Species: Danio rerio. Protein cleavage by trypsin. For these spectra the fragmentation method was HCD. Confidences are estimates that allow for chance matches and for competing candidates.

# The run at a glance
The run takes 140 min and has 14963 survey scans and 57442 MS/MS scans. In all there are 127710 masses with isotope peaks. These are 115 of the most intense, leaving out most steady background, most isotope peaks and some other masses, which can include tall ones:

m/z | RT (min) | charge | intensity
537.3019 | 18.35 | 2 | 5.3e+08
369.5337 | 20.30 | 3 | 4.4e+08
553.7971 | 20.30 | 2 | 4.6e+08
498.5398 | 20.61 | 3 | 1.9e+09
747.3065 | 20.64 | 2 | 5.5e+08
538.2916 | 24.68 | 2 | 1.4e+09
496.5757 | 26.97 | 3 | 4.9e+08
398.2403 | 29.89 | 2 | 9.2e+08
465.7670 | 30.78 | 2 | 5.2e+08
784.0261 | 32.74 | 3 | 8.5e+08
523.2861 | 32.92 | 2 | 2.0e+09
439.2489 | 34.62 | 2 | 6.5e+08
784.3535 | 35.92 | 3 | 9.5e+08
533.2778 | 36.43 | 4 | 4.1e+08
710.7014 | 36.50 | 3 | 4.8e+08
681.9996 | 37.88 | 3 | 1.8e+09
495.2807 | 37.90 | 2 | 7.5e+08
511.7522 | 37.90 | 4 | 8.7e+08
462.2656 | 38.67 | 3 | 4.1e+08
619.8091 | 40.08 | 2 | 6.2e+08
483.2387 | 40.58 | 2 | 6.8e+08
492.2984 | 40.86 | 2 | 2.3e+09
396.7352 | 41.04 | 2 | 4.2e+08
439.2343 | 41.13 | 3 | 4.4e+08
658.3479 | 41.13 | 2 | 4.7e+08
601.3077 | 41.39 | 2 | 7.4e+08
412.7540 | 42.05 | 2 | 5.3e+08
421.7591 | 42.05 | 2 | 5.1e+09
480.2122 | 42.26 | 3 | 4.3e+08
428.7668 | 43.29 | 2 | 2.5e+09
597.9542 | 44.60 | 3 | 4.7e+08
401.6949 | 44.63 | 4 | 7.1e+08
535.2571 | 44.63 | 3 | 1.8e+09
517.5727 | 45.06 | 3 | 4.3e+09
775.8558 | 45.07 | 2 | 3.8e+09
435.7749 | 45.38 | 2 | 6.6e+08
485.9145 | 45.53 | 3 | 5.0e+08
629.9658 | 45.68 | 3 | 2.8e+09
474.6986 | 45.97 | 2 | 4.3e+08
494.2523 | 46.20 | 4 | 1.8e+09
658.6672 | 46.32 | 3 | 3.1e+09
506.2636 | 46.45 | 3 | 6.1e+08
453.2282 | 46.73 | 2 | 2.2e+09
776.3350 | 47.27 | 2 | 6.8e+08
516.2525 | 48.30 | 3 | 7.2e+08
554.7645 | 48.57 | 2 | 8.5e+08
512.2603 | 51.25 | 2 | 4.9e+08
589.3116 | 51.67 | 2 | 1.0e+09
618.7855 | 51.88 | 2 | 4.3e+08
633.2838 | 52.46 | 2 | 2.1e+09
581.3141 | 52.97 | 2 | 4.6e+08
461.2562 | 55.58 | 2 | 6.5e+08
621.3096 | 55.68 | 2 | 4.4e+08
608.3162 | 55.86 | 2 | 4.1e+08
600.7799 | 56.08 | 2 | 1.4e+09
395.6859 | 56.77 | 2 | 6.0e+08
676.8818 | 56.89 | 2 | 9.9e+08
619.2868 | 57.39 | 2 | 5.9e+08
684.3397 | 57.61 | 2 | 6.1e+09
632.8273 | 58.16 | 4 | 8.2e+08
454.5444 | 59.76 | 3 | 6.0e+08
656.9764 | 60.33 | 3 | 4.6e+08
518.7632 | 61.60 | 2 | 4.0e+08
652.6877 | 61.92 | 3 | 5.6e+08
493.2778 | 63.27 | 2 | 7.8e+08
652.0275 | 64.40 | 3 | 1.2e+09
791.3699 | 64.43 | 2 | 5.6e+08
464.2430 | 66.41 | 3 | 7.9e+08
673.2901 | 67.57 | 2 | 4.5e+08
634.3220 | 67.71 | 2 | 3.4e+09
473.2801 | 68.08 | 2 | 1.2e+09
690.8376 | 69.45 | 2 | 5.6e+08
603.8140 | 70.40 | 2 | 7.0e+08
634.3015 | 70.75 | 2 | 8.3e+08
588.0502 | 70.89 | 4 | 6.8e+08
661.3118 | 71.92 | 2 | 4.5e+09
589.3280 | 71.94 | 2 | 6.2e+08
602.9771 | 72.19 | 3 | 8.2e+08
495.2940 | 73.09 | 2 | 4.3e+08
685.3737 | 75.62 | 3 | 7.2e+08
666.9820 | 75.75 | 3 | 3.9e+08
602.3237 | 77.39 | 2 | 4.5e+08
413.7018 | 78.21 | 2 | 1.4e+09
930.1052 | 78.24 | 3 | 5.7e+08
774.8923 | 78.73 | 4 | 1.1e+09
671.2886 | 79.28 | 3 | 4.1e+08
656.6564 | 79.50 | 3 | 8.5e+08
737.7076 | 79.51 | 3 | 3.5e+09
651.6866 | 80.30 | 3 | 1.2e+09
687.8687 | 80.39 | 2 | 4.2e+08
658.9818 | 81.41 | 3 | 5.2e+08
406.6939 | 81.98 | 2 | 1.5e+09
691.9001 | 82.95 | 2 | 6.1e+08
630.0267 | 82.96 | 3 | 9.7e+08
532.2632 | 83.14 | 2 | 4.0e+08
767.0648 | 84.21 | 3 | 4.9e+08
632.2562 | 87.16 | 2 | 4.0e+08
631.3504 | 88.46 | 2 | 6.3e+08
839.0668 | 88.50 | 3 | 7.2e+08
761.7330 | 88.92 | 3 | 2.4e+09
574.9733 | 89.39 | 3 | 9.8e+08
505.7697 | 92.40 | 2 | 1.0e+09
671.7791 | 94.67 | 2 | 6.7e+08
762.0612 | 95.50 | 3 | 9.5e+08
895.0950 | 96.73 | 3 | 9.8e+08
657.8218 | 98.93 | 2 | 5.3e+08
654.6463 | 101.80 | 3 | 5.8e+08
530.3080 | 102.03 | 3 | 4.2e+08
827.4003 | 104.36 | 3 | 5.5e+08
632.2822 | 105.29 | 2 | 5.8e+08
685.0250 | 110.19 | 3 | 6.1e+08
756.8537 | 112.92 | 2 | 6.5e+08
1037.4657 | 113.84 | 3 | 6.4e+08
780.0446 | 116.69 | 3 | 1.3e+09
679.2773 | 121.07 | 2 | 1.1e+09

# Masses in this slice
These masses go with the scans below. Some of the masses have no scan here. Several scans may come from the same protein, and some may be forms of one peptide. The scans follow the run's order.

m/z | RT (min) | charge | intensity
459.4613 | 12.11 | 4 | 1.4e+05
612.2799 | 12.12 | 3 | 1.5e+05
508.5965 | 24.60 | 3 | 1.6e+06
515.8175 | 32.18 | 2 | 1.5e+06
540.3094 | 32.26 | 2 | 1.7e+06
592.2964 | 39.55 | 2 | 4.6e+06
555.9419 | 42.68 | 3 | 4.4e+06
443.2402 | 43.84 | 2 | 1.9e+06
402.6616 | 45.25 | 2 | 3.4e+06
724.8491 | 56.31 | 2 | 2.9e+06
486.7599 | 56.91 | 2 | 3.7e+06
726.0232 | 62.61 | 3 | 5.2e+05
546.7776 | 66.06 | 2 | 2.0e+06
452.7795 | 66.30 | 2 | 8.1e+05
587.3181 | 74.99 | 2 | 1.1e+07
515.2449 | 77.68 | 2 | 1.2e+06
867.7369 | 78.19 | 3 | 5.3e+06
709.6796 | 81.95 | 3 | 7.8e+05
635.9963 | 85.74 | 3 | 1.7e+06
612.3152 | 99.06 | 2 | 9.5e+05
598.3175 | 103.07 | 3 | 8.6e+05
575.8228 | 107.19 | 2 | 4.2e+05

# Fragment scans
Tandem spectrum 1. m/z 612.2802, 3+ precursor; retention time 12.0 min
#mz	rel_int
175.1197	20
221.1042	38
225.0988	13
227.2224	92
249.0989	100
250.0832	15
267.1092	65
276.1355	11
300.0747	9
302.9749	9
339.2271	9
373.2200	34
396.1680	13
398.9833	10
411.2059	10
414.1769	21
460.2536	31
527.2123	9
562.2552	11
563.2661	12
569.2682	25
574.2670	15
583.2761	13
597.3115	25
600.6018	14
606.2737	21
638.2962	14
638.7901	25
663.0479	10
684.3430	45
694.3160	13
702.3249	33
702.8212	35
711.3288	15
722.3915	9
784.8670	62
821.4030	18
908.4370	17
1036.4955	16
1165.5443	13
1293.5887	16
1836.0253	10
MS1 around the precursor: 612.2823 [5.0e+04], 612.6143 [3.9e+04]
Annotation:
y1 175.1197
y3 373.2200
y4 460.2536
y5 597.3115
y6 684.3430
y7 821.4030
y7(2+) 411.2059
y8 908.4370
y9 1036.4955
y10 1165.5443
y10(2+) 583.2761
y11 1293.5887
y12(2+) 711.3288
y13(2+) 784.8670
y14(3+) 569.2682
b2 267.1092
b3 414.1769
y10-18(2+) 574.2670
y11-18(2+) 638.2962
y11-17(2+) 638.7901
y12-18(2+) 702.3249
y12-17(2+) 702.8212
b2-18 249.0989
b3-18 396.1680
prec-18(3+) 606.2737
internal SH 225.0988
internal FQ 276.1355
Best candidate: EHFQQEQSHSHSPTR
Match confidence: 99%
Protein: Cytoskeleton-associated protein 5 isoform X1 (ckap5, A0AC58IV72)

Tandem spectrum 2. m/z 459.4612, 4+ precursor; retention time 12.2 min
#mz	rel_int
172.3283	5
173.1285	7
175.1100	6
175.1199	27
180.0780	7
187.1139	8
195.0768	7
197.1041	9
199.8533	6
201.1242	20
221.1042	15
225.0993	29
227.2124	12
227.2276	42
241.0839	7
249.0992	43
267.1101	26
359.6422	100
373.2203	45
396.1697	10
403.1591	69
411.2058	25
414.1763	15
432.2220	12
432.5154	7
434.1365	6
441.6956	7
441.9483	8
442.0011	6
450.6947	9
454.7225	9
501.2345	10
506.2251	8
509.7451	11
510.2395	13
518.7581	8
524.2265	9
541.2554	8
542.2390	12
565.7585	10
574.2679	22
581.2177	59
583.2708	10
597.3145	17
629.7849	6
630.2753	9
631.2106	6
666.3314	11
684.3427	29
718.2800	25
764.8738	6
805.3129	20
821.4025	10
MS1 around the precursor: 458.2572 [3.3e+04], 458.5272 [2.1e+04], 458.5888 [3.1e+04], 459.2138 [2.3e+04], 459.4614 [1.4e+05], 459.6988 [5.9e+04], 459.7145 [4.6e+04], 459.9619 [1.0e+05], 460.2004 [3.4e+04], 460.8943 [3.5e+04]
Same neutral mass as scan 1, at another charge and at about the same time. Recurring here: that scan's b3, y1, y3, y5, y6, y7, y7(2+) and y10(2+).
Annotation:
y1 175.1199
y3 373.2203
y3(2+) 187.1139
y5 597.3145
y6 684.3427
y7 821.4025
y7(2+) 411.2058
y8(2+) 454.7225
y9(2+) 518.7581
y10(2+) 583.2708
b2 267.1101
b3 414.1763
b4 542.2390
y6-18 666.3314
y9-18(2+) 509.7451
y9-17(2+) 510.2395
y10-18(2+) 574.2679
b2-18 249.0992
b3-18 396.1697
b4-18 524.2265
internal HFQQ 541.2554
Best candidate: EHFQQEQSHSHSPTR
Match confidence: 99%
Protein: Cytoskeleton-associated protein 5 isoform X1 (ckap5, A0AC58IV72)

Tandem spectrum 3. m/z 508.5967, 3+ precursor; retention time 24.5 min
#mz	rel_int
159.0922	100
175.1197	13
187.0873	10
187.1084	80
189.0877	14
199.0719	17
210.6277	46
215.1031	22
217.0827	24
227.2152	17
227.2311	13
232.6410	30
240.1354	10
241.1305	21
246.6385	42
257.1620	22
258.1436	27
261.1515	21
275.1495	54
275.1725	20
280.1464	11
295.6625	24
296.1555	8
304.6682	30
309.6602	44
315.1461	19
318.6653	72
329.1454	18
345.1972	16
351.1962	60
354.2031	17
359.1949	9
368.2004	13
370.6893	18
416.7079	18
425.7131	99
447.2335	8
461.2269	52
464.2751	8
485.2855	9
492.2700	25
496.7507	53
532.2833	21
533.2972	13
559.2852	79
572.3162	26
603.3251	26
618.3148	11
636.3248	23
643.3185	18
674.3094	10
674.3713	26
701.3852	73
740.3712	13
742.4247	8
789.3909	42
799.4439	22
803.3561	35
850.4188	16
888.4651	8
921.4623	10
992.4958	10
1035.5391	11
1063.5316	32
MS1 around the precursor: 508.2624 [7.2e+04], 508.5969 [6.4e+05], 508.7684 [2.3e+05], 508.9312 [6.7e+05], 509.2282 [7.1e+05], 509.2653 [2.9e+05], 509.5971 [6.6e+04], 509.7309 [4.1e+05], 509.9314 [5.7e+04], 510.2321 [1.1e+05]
Annotation:
y2 275.1725
y5 603.3251
y6 674.3713
y7 789.3909
y8 888.4651
b4 492.2700
b4(2+) 246.6385
b5(2+) 275.1495
b6 636.3248
b6(2+) 318.6653
b7(2+) 368.2004
b8 850.4188
b8(2+) 425.7131
b9 921.4623
b10 992.4958
b10(2+) 496.7507
b11 1063.5316
y2-18 257.1620
y2-17 258.1436
b2-17 241.1305
b6-18 618.3148
b6-18(2+) 309.6602
b7-18(2+) 359.1949
b8-18(2+) 416.7079
a4 464.2751
a11 1035.5391
internal SV 187.1084
internal VD 215.1031
internal WQ 315.1461
internal DAAA 329.1454
imm. W 159.0922
Best candidate: TRPHGSVDAAAWQK
Match confidence: 99%
Protein: Cytosol aminopeptidase (lap3, A2BIC6)

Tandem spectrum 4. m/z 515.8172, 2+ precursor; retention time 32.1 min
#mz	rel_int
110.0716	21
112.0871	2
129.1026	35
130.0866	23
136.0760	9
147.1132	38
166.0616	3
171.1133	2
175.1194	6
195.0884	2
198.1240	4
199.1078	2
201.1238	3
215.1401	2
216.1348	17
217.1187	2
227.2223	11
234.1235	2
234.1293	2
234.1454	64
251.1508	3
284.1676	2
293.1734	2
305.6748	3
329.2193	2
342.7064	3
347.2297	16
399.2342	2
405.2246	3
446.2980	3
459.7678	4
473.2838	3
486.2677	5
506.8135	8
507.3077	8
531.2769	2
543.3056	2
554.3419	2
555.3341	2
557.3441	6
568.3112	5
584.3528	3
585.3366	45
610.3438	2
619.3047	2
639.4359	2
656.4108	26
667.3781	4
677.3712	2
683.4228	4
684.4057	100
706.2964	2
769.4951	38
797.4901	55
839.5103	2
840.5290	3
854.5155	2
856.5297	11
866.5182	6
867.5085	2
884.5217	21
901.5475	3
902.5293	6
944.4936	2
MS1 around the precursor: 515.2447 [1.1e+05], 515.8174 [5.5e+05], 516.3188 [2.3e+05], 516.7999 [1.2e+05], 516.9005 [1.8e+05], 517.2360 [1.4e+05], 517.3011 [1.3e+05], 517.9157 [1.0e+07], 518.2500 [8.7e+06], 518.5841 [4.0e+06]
Annotation:
y1 147.1132
y2 234.1454
y3 347.2297
y4 446.2980
b3 399.2342
b4 486.2677
b5 585.3366
b5(2+) 293.1734
b6 684.4057
b6(2+) 342.7064
b7 797.4901
b8 884.5217
y1-18 129.1026
y1-17 130.0866
y2-18 216.1348
y2-17 217.1187
y3-18 329.2193
y4-17(2+) 215.1401
b5-17 568.3112
b5-18(2+) 284.1676
b6-17 667.3781
b8-18 866.5182
a5 557.3441
a6 656.4108
a7 769.4951
a8 856.5297
prec-18(2+) 506.8135
prec-17(2+) 507.3077
internal LS 201.1238
imm. R-17 112.0871
Best candidate: RLESVVLSK
Match confidence: 99%
Protein: DNA mismatch repair protein (msh2, Q803R6)

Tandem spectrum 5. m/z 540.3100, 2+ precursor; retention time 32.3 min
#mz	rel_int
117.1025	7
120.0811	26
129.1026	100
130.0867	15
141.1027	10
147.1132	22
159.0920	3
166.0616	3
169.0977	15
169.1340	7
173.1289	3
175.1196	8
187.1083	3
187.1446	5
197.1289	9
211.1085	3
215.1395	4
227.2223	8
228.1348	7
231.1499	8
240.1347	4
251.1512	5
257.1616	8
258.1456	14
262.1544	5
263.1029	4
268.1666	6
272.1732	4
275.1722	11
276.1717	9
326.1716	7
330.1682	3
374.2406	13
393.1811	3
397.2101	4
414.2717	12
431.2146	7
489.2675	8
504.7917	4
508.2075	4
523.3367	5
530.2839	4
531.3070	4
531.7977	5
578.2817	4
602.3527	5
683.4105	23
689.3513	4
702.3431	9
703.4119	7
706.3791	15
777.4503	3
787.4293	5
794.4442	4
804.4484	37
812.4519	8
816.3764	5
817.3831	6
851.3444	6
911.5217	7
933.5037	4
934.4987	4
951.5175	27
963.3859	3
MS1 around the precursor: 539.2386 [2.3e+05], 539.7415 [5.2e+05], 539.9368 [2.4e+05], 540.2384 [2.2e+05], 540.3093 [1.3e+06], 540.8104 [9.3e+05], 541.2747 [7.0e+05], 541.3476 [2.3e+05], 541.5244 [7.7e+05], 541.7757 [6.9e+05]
Annotation:
y1 147.1132
y2 275.1722
y3 374.2406
y4 489.2675
y5 602.3527
y7 804.4484
y8 951.5175
b2 276.1717
b6 706.3791
b8 933.5037
y1-18 129.1026
y1-17 130.0867
y2-18 257.1616
y2-17 258.1456
y8-17 934.4987
b6-17 689.3513
prec-18(2+) 531.3070
prec-17(2+) 531.7977
internal TLD 330.1682
internal TTLD 431.2146
imm. F 120.0811
Best candidate: KFTTLDVQK
Match confidence: 99%
Protein: DNA mismatch repair protein (msh2, Q803R6)

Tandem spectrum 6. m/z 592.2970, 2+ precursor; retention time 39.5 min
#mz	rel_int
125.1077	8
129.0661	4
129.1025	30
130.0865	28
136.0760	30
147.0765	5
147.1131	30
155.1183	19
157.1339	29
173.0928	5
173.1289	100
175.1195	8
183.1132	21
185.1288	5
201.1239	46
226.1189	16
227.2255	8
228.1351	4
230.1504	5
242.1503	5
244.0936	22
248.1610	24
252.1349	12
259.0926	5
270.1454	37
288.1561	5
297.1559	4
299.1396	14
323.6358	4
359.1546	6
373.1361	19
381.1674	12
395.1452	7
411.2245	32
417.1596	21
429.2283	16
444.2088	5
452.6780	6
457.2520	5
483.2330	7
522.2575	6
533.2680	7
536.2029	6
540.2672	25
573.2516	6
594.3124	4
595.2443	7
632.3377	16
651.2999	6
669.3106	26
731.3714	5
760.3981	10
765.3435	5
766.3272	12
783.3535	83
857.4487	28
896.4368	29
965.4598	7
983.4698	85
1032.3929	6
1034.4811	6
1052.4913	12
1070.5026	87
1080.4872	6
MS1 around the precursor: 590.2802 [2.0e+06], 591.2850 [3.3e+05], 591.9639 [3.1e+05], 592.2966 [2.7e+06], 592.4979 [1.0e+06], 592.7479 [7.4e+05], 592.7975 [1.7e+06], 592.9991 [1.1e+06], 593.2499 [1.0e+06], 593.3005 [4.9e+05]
Annotation:
y1 147.1131
y2 248.1610
y3 411.2245
y4 540.2672
y5 669.3106
y6 783.3535
y7 896.4368
y8 983.4698
y9 1070.5026
b2 201.1239
b3 288.1561
y1-18 129.1025
y1-17 130.0865
y2-18 230.1504
y4-18 522.2575
y5-18 651.2999
y6-18 765.3435
y6-17 766.3272
y8-18 965.4598
y8-18(2+) 483.2330
y9-18 1052.4913
b2-18 183.1132
b3-18 270.1454
a2 173.1289
internal LN 228.1351
internal NE 244.0936
internal EE 259.0926
internal NEE 373.1361
internal SLNE 444.2088
internal NEEY 536.2029
imm. Y 136.0760
Best candidate: LSSLNEEYTK
Match confidence: 99%
Protein: DNA mismatch repair protein (msh2, Q803R6)

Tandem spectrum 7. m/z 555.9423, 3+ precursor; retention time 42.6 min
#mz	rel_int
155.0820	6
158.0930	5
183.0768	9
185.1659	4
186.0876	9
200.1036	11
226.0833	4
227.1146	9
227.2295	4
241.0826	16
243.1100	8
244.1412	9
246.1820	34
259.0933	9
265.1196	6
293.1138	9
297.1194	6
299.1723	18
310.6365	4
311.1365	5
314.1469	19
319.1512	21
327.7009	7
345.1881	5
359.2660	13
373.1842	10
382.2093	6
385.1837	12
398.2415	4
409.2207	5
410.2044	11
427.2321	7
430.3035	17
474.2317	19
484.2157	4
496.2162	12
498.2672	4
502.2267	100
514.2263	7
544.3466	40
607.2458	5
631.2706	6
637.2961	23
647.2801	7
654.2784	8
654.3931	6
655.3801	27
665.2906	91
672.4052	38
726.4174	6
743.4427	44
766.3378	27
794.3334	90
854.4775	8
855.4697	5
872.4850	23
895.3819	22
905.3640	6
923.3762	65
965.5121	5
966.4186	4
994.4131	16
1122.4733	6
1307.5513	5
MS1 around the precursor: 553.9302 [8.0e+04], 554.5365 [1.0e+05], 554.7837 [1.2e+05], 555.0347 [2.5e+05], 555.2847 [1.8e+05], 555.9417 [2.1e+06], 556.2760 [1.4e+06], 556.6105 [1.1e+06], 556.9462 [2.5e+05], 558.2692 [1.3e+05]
Annotation:
y2 246.1820
y3 359.2660
y4 430.3035
y5 544.3466
y6 672.4052
y7 743.4427
y8 872.4850
b2 244.1412
b3 373.1842
b4 502.2267
b5 665.2906
b6 794.3334
b7 923.3762
b8 994.4131
b9 1122.4733
b11 1307.5513
b11(2+) 654.2784
y6-17 655.3801
y7-17 726.4174
y8-18 854.4775
b2-17 227.1146
b4-18 484.2157
b5-18 647.2801
b7-18 905.3640
a3 345.1881
a4 474.2317
a5 637.2961
a6 766.3378
a7 895.3819
a8 966.4186
internal NA-28 158.0930
internal NA 186.0876
internal AQ 200.1036
internal EE-18 241.0826
internal QN 243.1100
internal EE 259.0933
internal EY-28 265.1196
internal EY 293.1138
internal NAI 299.1723
internal AQN 314.1469
internal AQNA 385.1837
internal NAIV 398.2415
internal QNAI 427.2321
Best candidate: SREEYEEAQNAIVK
Match confidence: 99%
Protein: DNA mismatch repair protein (msh2, Q803R6)

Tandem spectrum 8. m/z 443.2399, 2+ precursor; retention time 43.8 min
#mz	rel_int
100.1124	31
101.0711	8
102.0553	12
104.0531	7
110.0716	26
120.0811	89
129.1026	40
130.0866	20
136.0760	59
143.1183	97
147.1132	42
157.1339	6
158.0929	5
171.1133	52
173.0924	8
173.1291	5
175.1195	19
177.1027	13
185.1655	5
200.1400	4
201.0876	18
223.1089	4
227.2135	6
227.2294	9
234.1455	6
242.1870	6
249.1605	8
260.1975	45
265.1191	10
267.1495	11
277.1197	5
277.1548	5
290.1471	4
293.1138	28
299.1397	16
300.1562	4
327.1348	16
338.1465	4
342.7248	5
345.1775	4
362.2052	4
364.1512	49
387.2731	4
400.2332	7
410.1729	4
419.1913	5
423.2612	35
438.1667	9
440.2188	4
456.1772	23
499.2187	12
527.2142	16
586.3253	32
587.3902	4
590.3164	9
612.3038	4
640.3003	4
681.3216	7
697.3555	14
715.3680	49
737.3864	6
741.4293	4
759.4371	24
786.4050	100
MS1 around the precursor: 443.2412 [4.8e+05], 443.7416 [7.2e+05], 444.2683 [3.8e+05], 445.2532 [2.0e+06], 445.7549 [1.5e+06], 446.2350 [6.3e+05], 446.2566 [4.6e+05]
Annotation:
y1 147.1132
y2 260.1975
y3 423.2612
y4 586.3253
y5 715.3680
y6 786.4050
b2 171.1133
b3 300.1562
y1-18 129.1026
y1-17 130.0866
y2-18 242.1870
y5-18 697.3555
a2 143.1183
internal AE-28 173.0924
internal AE 201.0876
internal YL-28 249.1605
internal EY-28 265.1191
internal YL 277.1548
internal EY 293.1138
internal YY-28 299.1397
internal YY 327.1348
internal AEY 364.1512
internal EYY-18 438.1667
internal YYL 440.2188
internal EYY 456.1772
internal AEYY 527.2142
imm. E 102.0553
imm. Y 136.0760
Best candidate: VAEYYLK
Match confidence: 99%
Protein: Folate receptor precursor (folr, A5PLB2)

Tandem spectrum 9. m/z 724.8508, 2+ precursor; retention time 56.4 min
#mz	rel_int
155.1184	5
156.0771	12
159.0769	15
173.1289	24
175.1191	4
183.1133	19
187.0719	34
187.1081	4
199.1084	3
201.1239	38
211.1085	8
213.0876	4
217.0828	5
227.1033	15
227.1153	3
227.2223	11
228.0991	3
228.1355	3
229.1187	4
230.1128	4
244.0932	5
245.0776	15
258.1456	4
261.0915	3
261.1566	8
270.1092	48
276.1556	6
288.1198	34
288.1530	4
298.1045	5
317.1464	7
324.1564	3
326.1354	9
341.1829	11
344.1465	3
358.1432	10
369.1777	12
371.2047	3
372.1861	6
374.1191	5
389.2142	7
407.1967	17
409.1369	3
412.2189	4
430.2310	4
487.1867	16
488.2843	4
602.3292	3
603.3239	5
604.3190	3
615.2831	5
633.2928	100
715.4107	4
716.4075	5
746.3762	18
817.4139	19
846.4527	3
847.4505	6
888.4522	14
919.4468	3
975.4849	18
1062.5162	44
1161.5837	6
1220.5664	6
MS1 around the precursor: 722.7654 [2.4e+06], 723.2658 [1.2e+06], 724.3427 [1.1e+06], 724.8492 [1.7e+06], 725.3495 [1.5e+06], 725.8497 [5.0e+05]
Annotation:
y2 276.1556
y3 407.1967
y5 633.2928
y6 746.3762
y7 817.4139
y8 888.4522
y9 975.4849
y10 1062.5162
y11 1161.5837
b2 187.0719
b3 288.1198
y2-18 258.1456
y5-18 615.2831
b3-18 270.1092
b4-18 369.1777
a2 159.0769
internal TV-28 173.1289
internal TV-18 183.1133
internal VS 187.1081
internal PE-28 199.1084
internal TV 201.1239
internal PE 227.1033
internal SAA 230.1128
internal EM 261.0915
internal SSAA 317.1464
internal PEM 358.1432
internal PEME 487.1867
Best candidate: GETVSSAALPEMEK
Match confidence: 99%
Protein: DNA mismatch repair protein (msh2, Q803R6)

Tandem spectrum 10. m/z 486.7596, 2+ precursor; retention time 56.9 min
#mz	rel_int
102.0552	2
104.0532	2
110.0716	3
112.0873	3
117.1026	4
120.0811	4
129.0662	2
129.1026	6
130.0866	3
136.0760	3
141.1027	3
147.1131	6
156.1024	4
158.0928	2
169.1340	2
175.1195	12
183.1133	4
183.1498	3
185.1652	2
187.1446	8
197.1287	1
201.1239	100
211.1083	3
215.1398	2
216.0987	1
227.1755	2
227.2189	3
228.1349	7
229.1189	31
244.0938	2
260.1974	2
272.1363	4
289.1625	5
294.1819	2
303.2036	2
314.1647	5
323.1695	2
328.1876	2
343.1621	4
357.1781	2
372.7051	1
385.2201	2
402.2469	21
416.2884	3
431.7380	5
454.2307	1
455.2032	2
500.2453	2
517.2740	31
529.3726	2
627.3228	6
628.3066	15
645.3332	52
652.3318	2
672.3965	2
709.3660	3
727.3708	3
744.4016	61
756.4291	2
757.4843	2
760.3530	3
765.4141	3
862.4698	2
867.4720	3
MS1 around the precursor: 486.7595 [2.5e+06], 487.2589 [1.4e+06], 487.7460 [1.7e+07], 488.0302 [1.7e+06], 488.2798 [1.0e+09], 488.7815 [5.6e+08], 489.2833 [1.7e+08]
Annotation:
y1 175.1195
y2 289.1625
y3 402.2469
y4 517.2740
y5 645.3332
y5(2+) 323.1695
y6 744.4016
y6(2+) 372.7051
b2 229.1189
b3 328.1876
y1-17 158.0928
y2-17 272.1363
y3-17 385.2201
y4-17 500.2453
y5-18 627.3228
y5-17 628.3066
y5-18(2+) 314.1647
y6-17 727.3708
b2-18 211.1083
a2 201.1239
internal QD-28 216.0987
internal VQ 228.1349
internal QD 244.0938
internal VQD 343.1621
internal QDL 357.1781
imm. R-17 112.0873
Best candidate: DIVQDLNR
Match confidence: 99%
Protein: DNA mismatch repair protein (msh2, Q803R6)

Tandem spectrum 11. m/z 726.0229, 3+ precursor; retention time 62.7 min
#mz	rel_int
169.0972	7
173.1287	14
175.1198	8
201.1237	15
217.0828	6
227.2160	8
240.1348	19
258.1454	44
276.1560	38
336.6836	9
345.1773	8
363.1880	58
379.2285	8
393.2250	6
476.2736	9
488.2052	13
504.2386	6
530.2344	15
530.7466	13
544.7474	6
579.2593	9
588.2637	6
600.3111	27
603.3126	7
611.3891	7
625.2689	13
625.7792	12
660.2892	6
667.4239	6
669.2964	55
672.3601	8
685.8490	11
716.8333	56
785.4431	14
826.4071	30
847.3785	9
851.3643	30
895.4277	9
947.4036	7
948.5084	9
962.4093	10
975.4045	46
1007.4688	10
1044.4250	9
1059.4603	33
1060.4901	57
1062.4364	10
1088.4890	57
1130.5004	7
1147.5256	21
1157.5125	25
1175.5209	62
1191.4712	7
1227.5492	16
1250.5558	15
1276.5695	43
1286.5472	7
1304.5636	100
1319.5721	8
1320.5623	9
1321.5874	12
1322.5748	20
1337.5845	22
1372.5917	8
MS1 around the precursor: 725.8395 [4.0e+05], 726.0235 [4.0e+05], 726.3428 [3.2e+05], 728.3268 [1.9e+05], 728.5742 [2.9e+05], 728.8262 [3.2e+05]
Annotation: nothing assigned
Best candidate: no reliable match

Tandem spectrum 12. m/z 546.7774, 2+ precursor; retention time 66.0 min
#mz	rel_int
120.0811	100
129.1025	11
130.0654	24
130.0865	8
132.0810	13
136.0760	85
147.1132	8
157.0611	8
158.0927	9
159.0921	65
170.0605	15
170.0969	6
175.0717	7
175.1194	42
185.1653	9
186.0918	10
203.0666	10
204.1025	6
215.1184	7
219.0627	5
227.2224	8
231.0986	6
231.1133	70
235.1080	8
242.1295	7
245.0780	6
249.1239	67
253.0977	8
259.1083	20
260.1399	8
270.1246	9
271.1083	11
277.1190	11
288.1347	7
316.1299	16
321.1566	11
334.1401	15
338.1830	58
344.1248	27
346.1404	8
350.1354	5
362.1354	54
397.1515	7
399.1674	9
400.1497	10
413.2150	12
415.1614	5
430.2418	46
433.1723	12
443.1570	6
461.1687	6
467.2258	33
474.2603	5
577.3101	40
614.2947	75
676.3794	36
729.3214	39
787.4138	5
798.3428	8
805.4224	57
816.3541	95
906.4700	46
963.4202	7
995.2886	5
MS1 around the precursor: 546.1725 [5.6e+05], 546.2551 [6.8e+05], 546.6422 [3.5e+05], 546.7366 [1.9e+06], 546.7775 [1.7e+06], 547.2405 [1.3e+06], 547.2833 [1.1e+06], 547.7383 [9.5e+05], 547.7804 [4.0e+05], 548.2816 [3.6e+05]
Annotation:
y1 175.1194
y4 430.2418
y5 577.3101
y6 676.3794
y7 805.4224
y8 906.4700
b2 288.1347
y1-17 158.0927
y4-17 413.2150
y7-18 787.4138
b2-18 270.1246
b3-18 399.1674
a2 260.1399
imm. F 120.0811
imm. W 159.0921
Best candidate: WTEVFPSAR
Match confidence: 99%
Protein: Folate receptor precursor (folr, A5PLB2)
Likely interfering peptide: EFSDFEYR (2+), giving b2 277.1190, y2 338.1830, y3 467.2258, y4 614.2947, y5 729.3214, y6 816.3541, y7 963.4202

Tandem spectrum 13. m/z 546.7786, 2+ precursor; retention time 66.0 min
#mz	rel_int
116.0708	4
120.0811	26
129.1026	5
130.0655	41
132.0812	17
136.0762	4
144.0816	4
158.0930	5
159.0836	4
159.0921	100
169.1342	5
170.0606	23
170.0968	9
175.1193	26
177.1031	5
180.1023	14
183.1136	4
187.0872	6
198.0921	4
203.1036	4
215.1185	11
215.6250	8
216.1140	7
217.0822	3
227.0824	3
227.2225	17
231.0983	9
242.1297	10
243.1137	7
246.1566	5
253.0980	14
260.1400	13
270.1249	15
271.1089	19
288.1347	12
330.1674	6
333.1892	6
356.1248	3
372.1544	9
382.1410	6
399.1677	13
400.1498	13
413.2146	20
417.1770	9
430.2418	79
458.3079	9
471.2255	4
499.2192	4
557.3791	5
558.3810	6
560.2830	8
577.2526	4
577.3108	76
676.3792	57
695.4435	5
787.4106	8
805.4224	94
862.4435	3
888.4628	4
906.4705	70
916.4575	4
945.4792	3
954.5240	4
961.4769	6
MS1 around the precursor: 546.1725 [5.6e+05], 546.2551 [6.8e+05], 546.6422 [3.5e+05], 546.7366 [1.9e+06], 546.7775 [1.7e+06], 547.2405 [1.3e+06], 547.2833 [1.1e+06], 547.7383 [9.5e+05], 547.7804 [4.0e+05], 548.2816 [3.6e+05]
The same precursor as scan 12 and at about the same time. The peaks in common include scan 12's b2, y1, y4, y5, y6, y7 and y8.
Annotation:
y1 175.1193
y2 246.1566
y3 333.1892
y4 430.2418
y4(2+) 215.6250
y5 577.3108
y6 676.3792
y7 805.4224
y8 906.4705
b2 288.1347
b3 417.1770
y1-17 158.0930
y4-17 413.2146
y5-17 560.2830
y7-18 787.4106
y8-18 888.4628
b2-18 270.1249
b3-18 399.1677
a2 260.1400
internal TE-28 203.1036
internal TE 231.0983
internal TEV 330.1674
imm. F 120.0811
imm. W 159.0921
Best candidate: WTEVFPSAR
Match confidence: 99%
Protein: Folate receptor precursor (folr, A5PLB2)

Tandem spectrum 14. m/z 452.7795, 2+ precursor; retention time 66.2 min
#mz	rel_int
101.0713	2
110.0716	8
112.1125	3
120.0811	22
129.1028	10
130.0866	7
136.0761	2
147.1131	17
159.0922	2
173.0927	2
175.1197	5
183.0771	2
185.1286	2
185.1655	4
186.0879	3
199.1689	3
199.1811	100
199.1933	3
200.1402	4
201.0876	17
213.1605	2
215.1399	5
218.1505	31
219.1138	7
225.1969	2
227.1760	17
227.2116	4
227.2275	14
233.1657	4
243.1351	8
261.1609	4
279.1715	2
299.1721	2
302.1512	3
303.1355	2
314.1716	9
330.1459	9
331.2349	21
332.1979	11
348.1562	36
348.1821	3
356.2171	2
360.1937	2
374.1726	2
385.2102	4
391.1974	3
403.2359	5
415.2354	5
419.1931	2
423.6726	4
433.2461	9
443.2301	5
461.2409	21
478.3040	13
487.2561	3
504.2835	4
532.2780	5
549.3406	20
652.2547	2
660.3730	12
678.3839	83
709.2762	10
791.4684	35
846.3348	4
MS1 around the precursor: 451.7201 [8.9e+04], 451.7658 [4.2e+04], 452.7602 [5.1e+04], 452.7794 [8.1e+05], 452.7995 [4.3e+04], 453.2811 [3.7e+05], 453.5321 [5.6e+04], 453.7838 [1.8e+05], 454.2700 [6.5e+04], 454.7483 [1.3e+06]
Annotation:
y1 147.1131
y2 218.1505
y3 331.2349
y4 478.3040
y5 549.3406
y6 678.3839
y7 791.4684
b2 227.1760
b3 356.2171
y1-18 129.1028
y1-17 130.0866
y2-18 200.1402
y6-18 660.3730
a2 199.1811
internal EA-28 173.0927
internal EA-18 183.0771
internal LA 185.1286
internal EA 201.0876
internal IE-28 215.1399
internal AF 219.1138
internal FL-28 233.1657
internal IE 243.1351
internal FL 261.1609
internal IEA 314.1716
internal EAF-18 330.1459
internal AFL 332.1979
internal EAF 348.1562
internal AFLA 403.2359
internal IEAF 461.2409
imm. F 120.0811
Best candidate: IIEAFLAK
Match confidence: 99%
Protein: DNA mismatch repair protein (msh2, Q803R6)

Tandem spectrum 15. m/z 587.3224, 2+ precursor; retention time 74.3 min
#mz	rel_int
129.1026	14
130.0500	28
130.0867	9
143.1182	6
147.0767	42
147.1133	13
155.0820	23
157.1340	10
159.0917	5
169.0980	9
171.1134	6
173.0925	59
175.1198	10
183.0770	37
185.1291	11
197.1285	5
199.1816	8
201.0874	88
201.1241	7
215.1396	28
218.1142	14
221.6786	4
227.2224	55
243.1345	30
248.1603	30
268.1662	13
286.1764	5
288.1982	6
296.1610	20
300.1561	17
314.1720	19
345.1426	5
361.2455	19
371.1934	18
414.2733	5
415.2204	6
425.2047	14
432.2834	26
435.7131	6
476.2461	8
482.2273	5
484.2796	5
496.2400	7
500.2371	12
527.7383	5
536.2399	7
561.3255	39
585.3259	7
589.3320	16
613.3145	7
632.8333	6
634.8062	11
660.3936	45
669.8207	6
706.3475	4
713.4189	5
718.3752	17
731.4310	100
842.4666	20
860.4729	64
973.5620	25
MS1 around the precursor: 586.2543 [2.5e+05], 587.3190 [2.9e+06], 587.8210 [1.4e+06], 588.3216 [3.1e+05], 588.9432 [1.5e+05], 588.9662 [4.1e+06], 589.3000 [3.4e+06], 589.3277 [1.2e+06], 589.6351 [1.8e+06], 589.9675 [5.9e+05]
Annotation:
y1 147.1133
y2 248.1603
y3 361.2455
y4 432.2834
y5 561.3255
y6 660.3936
y7 731.4310
y8 860.4729
y9 973.5620
b2 201.0874
b3 314.1720
b6 613.3145
y1-18 129.1026
y1-17 130.0867
y4-18 414.2733
y7-18 713.4189
y8-18 842.4666
b2-18 183.0770
b3-18 296.1610
b4-18 425.2047
b5-18 496.2400
a2 173.0925
a3 286.1764
a6 585.3259
internal AV-28 143.1182
internal AL-28 157.1340
internal AV 171.1134
internal AL 185.1291
internal LT-18 197.1285
internal LT 215.1396
internal LE 243.1345
internal EAV 300.1561
internal AVEA 371.1934
internal EALT 415.2204
Best candidate: EALEAVEALTK
Match confidence: 99%
Protein: Cytoskeleton-associated protein 5 isoform X1 (ckap5, A0AC58IV72)

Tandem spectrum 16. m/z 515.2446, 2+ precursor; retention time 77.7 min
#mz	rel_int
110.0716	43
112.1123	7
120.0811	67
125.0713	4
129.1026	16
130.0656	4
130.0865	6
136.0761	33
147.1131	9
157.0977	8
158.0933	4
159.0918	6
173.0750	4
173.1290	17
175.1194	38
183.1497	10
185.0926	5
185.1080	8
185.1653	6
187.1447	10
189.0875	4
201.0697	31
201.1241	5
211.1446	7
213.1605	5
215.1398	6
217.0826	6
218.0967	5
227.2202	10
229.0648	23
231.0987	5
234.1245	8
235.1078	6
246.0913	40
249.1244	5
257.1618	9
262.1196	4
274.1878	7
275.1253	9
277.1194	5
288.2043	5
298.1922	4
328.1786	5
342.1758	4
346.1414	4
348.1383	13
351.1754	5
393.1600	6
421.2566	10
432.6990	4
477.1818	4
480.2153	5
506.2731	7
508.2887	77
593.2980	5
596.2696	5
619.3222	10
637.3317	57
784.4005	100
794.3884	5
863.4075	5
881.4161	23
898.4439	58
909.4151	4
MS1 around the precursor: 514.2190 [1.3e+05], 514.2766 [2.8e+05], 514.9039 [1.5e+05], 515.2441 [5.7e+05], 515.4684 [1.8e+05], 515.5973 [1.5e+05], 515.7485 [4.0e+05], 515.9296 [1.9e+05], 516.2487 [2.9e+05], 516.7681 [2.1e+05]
Annotation:
y1 175.1194
y2 274.1878
y3 421.2566
y4 508.2887
y5 637.3317
y6 784.4005
y7 898.4439
b2 246.0913
b3 393.1600
y1-17 158.0933
y2-17 257.1618
y5-18 619.3222
y7-17 881.4161
b2-17 229.0648
a2 218.0967
internal ES-28 189.0875
internal ES 217.0826
internal NF-28 234.1245
internal SF 235.1078
internal FE-28 249.1244
internal NF 262.1196
internal FE 277.1194
imm. F 120.0811
Best candidate: MNFESFVR
Match confidence: 99%
Protein: DNA mismatch repair protein (msh2, Q803R6)

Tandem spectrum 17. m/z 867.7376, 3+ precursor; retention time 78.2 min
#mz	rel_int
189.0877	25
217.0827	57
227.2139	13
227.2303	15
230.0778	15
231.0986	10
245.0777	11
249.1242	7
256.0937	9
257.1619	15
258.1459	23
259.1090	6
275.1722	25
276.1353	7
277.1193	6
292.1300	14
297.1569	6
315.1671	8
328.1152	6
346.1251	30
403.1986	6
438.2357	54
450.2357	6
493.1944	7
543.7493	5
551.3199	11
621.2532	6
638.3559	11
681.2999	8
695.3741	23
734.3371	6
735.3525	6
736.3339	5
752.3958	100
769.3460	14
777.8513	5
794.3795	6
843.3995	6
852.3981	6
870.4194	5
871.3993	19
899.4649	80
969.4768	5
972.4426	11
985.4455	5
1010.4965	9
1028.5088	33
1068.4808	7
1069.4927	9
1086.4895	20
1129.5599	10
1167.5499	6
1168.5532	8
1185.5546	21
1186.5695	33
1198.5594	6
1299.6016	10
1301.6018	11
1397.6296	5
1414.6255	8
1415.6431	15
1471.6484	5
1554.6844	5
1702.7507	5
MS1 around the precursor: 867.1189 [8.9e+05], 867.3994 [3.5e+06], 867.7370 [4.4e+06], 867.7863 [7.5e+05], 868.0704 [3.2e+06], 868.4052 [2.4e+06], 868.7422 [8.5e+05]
Annotation: nothing assigned
Best candidate: none found

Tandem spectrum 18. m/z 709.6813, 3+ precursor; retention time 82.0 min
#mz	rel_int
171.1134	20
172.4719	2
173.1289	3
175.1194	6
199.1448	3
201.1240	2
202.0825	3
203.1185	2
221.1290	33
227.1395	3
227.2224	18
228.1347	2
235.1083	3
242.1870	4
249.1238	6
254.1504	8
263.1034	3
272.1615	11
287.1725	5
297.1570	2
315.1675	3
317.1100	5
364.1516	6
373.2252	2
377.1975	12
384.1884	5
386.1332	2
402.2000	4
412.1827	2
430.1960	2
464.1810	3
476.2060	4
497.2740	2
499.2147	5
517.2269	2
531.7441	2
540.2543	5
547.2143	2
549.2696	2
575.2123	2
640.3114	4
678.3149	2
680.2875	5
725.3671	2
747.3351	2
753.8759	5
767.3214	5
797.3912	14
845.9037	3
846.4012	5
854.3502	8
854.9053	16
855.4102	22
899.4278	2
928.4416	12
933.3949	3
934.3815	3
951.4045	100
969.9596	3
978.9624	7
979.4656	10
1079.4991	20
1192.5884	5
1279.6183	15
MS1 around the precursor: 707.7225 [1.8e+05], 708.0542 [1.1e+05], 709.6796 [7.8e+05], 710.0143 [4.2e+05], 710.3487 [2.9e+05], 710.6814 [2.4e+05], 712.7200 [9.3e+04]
Annotation:
y1 175.1194
y3 377.1975
y6 680.2875
y7 767.3214
y8 854.3502
y9 951.4045
y9(2+) 476.2060
y10 1079.4991
y10(2+) 540.2543
y11 1192.5884
y12 1279.6183
y12(2+) 640.3114
y14(2+) 725.3671
y15(2+) 753.8759
y16(2+) 797.3912
y17(2+) 854.9053
y18(2+) 928.4416
y19(2+) 978.9624
b2 171.1134
b3 272.1615
b7 678.3149
y9-18 933.3949
y9-17 934.3815
y10-17(2+) 531.7441
y17-18(2+) 845.9037
y19-18(2+) 969.9596
b3-18 254.1504
internal IS-28 173.1289
internal IS 201.1240
internal SGG 202.0825
internal TF-28 221.1290
internal GGI 228.1347
internal FD-28 235.1083
internal LK 242.1870
internal TF 249.1238
internal FD 263.1034
internal SGGI 315.1675
internal DSGG 317.1100
internal TFD 364.1516
internal PSSGMD 575.2123
y17-18(2+) iso1 846.4012
y17(2+) iso1 855.4102
y19(2+) iso1 979.4656
Best candidate: GITFDSGGISLKPSSGMDAMR
Match confidence: 99%
Protein: Cytosol aminopeptidase (lap3, A2BIC6)

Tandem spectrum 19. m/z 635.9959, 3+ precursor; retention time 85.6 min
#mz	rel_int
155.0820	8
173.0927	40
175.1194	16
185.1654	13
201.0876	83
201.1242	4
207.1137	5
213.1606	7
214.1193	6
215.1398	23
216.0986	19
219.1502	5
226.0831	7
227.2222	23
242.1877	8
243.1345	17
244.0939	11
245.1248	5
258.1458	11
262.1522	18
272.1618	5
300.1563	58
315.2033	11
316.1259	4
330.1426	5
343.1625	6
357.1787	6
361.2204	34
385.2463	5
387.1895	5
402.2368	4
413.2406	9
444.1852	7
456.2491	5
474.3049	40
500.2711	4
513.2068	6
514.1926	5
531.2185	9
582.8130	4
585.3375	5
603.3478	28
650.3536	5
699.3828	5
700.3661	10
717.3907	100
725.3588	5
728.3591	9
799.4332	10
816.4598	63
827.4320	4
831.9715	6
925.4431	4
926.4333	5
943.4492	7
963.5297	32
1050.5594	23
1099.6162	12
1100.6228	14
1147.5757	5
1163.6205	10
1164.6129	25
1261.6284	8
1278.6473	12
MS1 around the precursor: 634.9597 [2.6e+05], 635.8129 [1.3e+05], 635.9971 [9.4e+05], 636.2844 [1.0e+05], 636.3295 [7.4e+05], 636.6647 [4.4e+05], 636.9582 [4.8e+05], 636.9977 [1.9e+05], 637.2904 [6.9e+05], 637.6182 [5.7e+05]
Annotation:
y1 175.1194
y2 262.1522
y3 361.2204
y4 474.3049
y5 603.3478
y6 717.3907
y7 816.4598
y8 963.5297
y9 1050.5594
y10 1164.6129
y11 1278.6473
b2 201.0876
b3 300.1563
b4 413.2406
b5 500.2711
b9 943.4492
y2-17 245.1248
y5-18 585.3375
y6-18 699.3828
y6-17 700.3661
y7-17 799.4332
y10-17 1147.5757
y11-17 1261.6284
b9-18 925.4431
a2 173.0927
a3 272.1618
a4 385.2463
internal VI-28 185.1654
internal IS 201.1242
internal VI 213.1606
internal VN 214.1193
internal SQ 216.0986
internal NE-18 226.0831
internal NE 244.0939
internal NNS 316.1259
internal SQN 330.1426
internal VNE 343.1625
internal NEI 357.1787
internal SQNN 444.1852
internal VNEI 456.2491
Best candidate: AEVISQNNSFVNEIVSR
Match confidence: 99%
Protein: DNA mismatch repair protein (msh2, Q803R6)
Likely interfering peptide: IETGVLKPGM[+15.9949]VLTFSPAK (3+), giving b2 243.1345, y3 315.2033, y4 402.2368, y6 650.3536, y11 1163.6205

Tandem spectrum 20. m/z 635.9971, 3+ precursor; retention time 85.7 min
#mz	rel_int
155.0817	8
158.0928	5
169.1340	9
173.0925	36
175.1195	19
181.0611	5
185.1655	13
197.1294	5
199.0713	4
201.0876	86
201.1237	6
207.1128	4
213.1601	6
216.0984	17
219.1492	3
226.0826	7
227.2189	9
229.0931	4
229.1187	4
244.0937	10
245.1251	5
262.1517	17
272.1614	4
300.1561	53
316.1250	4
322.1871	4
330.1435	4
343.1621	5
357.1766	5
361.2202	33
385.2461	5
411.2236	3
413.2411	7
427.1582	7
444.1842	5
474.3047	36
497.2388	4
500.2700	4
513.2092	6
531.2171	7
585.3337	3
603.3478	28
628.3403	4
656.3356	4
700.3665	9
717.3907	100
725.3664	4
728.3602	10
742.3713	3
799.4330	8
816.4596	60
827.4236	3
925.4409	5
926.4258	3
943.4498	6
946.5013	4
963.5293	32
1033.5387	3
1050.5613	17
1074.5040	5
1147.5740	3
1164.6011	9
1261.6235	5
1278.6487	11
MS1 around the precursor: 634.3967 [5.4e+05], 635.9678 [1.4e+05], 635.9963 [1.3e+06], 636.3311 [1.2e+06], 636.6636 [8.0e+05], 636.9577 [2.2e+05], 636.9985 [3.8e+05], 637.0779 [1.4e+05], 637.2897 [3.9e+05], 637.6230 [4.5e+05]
Same precursor as scan 19 and at about the same time. The peaks in common include scan 19's y4, y5, y6, y7, y8, y9, y10 and y11.
Annotation:
y1 175.1195
y2 262.1517
y3 361.2202
y4 474.3047
y5 603.3478
y6 717.3907
y7 816.4596
y8 963.5293
y9 1050.5613
y10 1164.6011
y11 1278.6487
b2 201.0876
b3 300.1561
b4 413.2411
b5 500.2700
b7 742.3713
b9 943.4498
y1-17 158.0928
y2-17 245.1251
y5-18 585.3337
y6-17 700.3665
y7-17 799.4330
y8-17 946.5013
y9-17 1033.5387
y10-17 1147.5740
y11-17 1261.6235
b9-18 925.4409
b9-17 926.4258
a2 173.0925
a3 272.1614
a4 385.2461
internal VI-28 185.1655
internal IS 201.1237
internal VI 213.1601
internal SQ 216.0984
internal NE-18 226.0826
internal NN 229.0931
internal EV 229.1187
internal NE 244.0937
internal NNS 316.1250
internal SQN 330.1435
internal VNE 343.1621
internal NEI 357.1766
internal SQNN 444.1842
Best candidate: AEVISQNNSFVNEIVSR
Match confidence: 99%
Protein: DNA mismatch repair protein (msh2, Q803R6)

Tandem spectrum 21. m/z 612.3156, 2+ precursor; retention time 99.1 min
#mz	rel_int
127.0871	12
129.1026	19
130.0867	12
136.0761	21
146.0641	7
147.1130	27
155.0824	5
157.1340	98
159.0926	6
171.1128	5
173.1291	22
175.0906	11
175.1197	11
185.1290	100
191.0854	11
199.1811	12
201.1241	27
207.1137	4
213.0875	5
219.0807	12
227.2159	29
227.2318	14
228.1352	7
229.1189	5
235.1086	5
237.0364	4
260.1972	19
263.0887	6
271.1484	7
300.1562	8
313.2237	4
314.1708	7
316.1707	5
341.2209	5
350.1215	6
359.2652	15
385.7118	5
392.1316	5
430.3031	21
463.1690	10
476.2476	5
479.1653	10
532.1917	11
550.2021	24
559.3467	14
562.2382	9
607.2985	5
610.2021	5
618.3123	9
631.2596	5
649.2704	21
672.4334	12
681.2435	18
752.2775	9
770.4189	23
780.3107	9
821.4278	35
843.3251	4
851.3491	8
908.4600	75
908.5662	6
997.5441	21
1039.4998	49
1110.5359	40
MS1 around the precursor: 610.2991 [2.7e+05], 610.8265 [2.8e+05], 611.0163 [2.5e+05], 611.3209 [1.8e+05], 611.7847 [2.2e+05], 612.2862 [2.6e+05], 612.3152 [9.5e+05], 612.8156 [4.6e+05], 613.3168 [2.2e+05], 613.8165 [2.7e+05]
Annotation:
y1 147.1130
y2 260.1972
y3 359.2652
y4 430.3031
y5 559.3467
y6 672.4334
y7 821.4278
y8 908.4600
y9 1039.4998
y10 1110.5359
b2 185.1290
b3 316.1707
y1-18 129.1026
y1-17 130.0867
a2 157.1340
internal AV 171.1128
internal MS-28 191.0854
internal MS 219.0807
internal SC[+45.9877] 237.0364
internal C[+45.9877]L 263.0887
internal EAV 300.1562
internal LEA 314.1708
internal SC[+45.9877]L 350.1215
internal C[+45.9877]LE 392.1316
internal C[+45.9877]LEA 463.1690
internal SC[+45.9877]LE 479.1653
Best candidate: IAMSC[+45.9877]LEAVIK
Match confidence: 90%
Protein: DNA mismatch repair protein (msh2, Q803R6)

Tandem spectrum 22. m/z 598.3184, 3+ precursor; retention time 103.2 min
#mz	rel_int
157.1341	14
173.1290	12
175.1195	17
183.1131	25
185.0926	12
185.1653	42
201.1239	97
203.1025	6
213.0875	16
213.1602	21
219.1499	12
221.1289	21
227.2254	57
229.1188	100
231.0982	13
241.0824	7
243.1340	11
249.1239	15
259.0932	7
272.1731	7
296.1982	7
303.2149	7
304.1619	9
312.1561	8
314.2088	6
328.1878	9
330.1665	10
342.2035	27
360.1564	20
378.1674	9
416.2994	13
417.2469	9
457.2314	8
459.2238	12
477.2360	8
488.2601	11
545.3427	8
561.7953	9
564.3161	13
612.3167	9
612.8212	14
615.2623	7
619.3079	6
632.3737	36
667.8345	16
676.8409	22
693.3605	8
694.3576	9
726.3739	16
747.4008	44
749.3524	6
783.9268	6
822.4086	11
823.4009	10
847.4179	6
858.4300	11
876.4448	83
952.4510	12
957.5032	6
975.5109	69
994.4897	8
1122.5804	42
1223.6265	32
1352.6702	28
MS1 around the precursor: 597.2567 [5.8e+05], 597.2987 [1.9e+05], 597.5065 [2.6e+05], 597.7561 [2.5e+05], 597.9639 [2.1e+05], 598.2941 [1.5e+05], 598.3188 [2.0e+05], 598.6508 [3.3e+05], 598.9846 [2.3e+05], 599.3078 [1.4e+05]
Annotation:
y2 303.2149
y3 416.2994
y4 545.3427
y5 632.3737
y6 747.4008
y7 876.4448
y8 975.5109
y8(2+) 488.2601
y9 1122.5804
y9(2+) 561.7953
y10 1223.6265
y10(2+) 612.3167
y11 1352.6702
y11(2+) 676.8409
y12(2+) 726.3739
b2 229.1188
b3 342.2035
y7-18 858.4300
y8-18 957.5032
y11-18(2+) 667.8345
a2 201.1239
a3 314.2088
internal LV-28 185.1653
internal ET-28 203.1025
internal ET-18 213.0875
internal LV 213.1602
internal TF-28 221.1289
internal ET 231.0982
internal EL 243.1340
internal TF 249.1239
internal VET-18 312.1561
internal DLV 328.1878
internal VET 330.1665
internal ETF-18 360.1564
internal ETF 378.1674
internal DLVE 457.2314
internal VETF 477.2360
y10(2+) iso1 612.8212
Best candidate: LDLVETFVEDSELRK
Match confidence: 99%
Protein: DNA mismatch repair protein (msh2, Q803R6)

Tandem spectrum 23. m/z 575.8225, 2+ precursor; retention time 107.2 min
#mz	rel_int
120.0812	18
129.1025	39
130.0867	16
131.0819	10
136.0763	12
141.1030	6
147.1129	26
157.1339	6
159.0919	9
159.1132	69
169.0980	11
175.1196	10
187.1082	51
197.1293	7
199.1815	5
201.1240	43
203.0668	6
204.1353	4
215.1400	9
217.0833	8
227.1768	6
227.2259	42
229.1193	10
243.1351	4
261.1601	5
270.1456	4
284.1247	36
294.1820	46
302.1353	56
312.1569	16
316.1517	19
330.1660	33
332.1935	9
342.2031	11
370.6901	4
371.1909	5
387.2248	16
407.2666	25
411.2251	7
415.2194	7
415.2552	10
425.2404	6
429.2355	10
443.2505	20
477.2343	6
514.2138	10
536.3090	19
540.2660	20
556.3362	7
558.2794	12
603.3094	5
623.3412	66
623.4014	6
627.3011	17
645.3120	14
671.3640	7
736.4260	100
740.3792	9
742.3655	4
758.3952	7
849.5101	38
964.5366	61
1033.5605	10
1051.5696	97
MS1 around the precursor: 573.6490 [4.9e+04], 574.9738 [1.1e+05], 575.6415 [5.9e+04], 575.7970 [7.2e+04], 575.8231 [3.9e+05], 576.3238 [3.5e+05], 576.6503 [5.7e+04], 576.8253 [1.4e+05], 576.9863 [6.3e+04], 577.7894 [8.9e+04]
Annotation:
y1 147.1129
y2 294.1820
y3 407.2666
y4 536.3090
y5 623.3412
y6 736.4260
y7 849.5101
y8 964.5366
y9 1051.5696
b2 187.1082
b3 302.1353
b4 415.2194
y1-18 129.1025
y1-17 130.0867
y9-18 1033.5605
b2-18 169.0980
b3-18 284.1247
a2 159.1132
a4 387.2248
internal IL-28 199.1815
internal LS 201.1240
internal SD 203.0668
internal EI-28 215.1400
internal SE 217.0833
internal IL 227.1768
internal DI 229.1193
internal EI 243.1351
internal IF 261.1601
internal LSE-18 312.1569
internal SDI 316.1517
internal LSE 330.1660
internal DIL 342.2031
internal SDIL 429.2355
internal ILSE 443.2505
internal SEIF 477.2343
imm. F 120.0812
Best candidate: VSDILSEIFK
Match confidence: 99%
Protein: Cytoskeleton-associated protein 5 isoform X1 (ckap5, A0AC58IV72)

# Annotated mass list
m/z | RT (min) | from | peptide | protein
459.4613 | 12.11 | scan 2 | EHFQQEQSHSHSPTR | ckap5
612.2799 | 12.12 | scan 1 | EHFQQEQSHSHSPTR | ckap5
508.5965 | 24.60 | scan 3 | TRPHGSVDAAAWQK | lap3
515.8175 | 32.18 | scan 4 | RLESVVLSK | msh2
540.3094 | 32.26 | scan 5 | KFTTLDVQK | msh2
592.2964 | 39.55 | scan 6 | LSSLNEEYTK | msh2
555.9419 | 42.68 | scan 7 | SREEYEEAQNAIVK | msh2
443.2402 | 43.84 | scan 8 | VAEYYLK | folr
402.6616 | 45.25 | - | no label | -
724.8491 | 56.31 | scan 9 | GETVSSAALPEMEK | msh2
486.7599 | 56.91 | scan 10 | DIVQDLNR | msh2
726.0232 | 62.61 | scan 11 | no label | -
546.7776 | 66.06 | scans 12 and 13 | WTEVFPSAR | folr
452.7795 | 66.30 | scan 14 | IIEAFLAK | msh2
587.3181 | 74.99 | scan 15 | EALEAVEALTK | ckap5
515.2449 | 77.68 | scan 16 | MNFESFVR | msh2
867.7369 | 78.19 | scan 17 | no label | -
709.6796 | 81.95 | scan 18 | GITFDSGGISLKPSSGMDAMR | lap3
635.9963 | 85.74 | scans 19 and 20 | AEVISQNNSFVNEIVSR | msh2
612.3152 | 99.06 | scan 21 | IAMSC[+45.9877]LEAVIK | msh2
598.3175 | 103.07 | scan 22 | LDLVETFVEDSELRK | msh2
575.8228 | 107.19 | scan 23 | VSDILSEIFK | ckap5

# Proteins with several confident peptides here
- Scans 1, 2, 15 and 23: 3 peptides of Cytoskeleton-associated protein 5 isoform X1 (ckap5, A0AC58IV72). These scans cover residues 298-308, 1850-1859 and 2004-2018 of its 2041 residues.
- Scans 3 and 18: 2 peptides of Cytosol aminopeptidase (lap3, A2BIC6). These scans cover residues 173-186 and 281-301 of its 517 residues.
- Scans 4, 5, 6, 7, 9, 10, 14, 16, 19, 20, 21 and 22: 11 peptides of DNA mismatch repair protein (msh2, Q803R6). These scans cover residues 73-89, 236-243, 250-263, 265-275, 360-374, 538-546, 556-579, 881-888 and 911-927 of its 936 residues.
- Scans 8, 12 and 13: 2 peptides of Folate receptor precursor (folr, A5PLB2). These scans cover residues 170-178 and 215-221 of its 244 residues.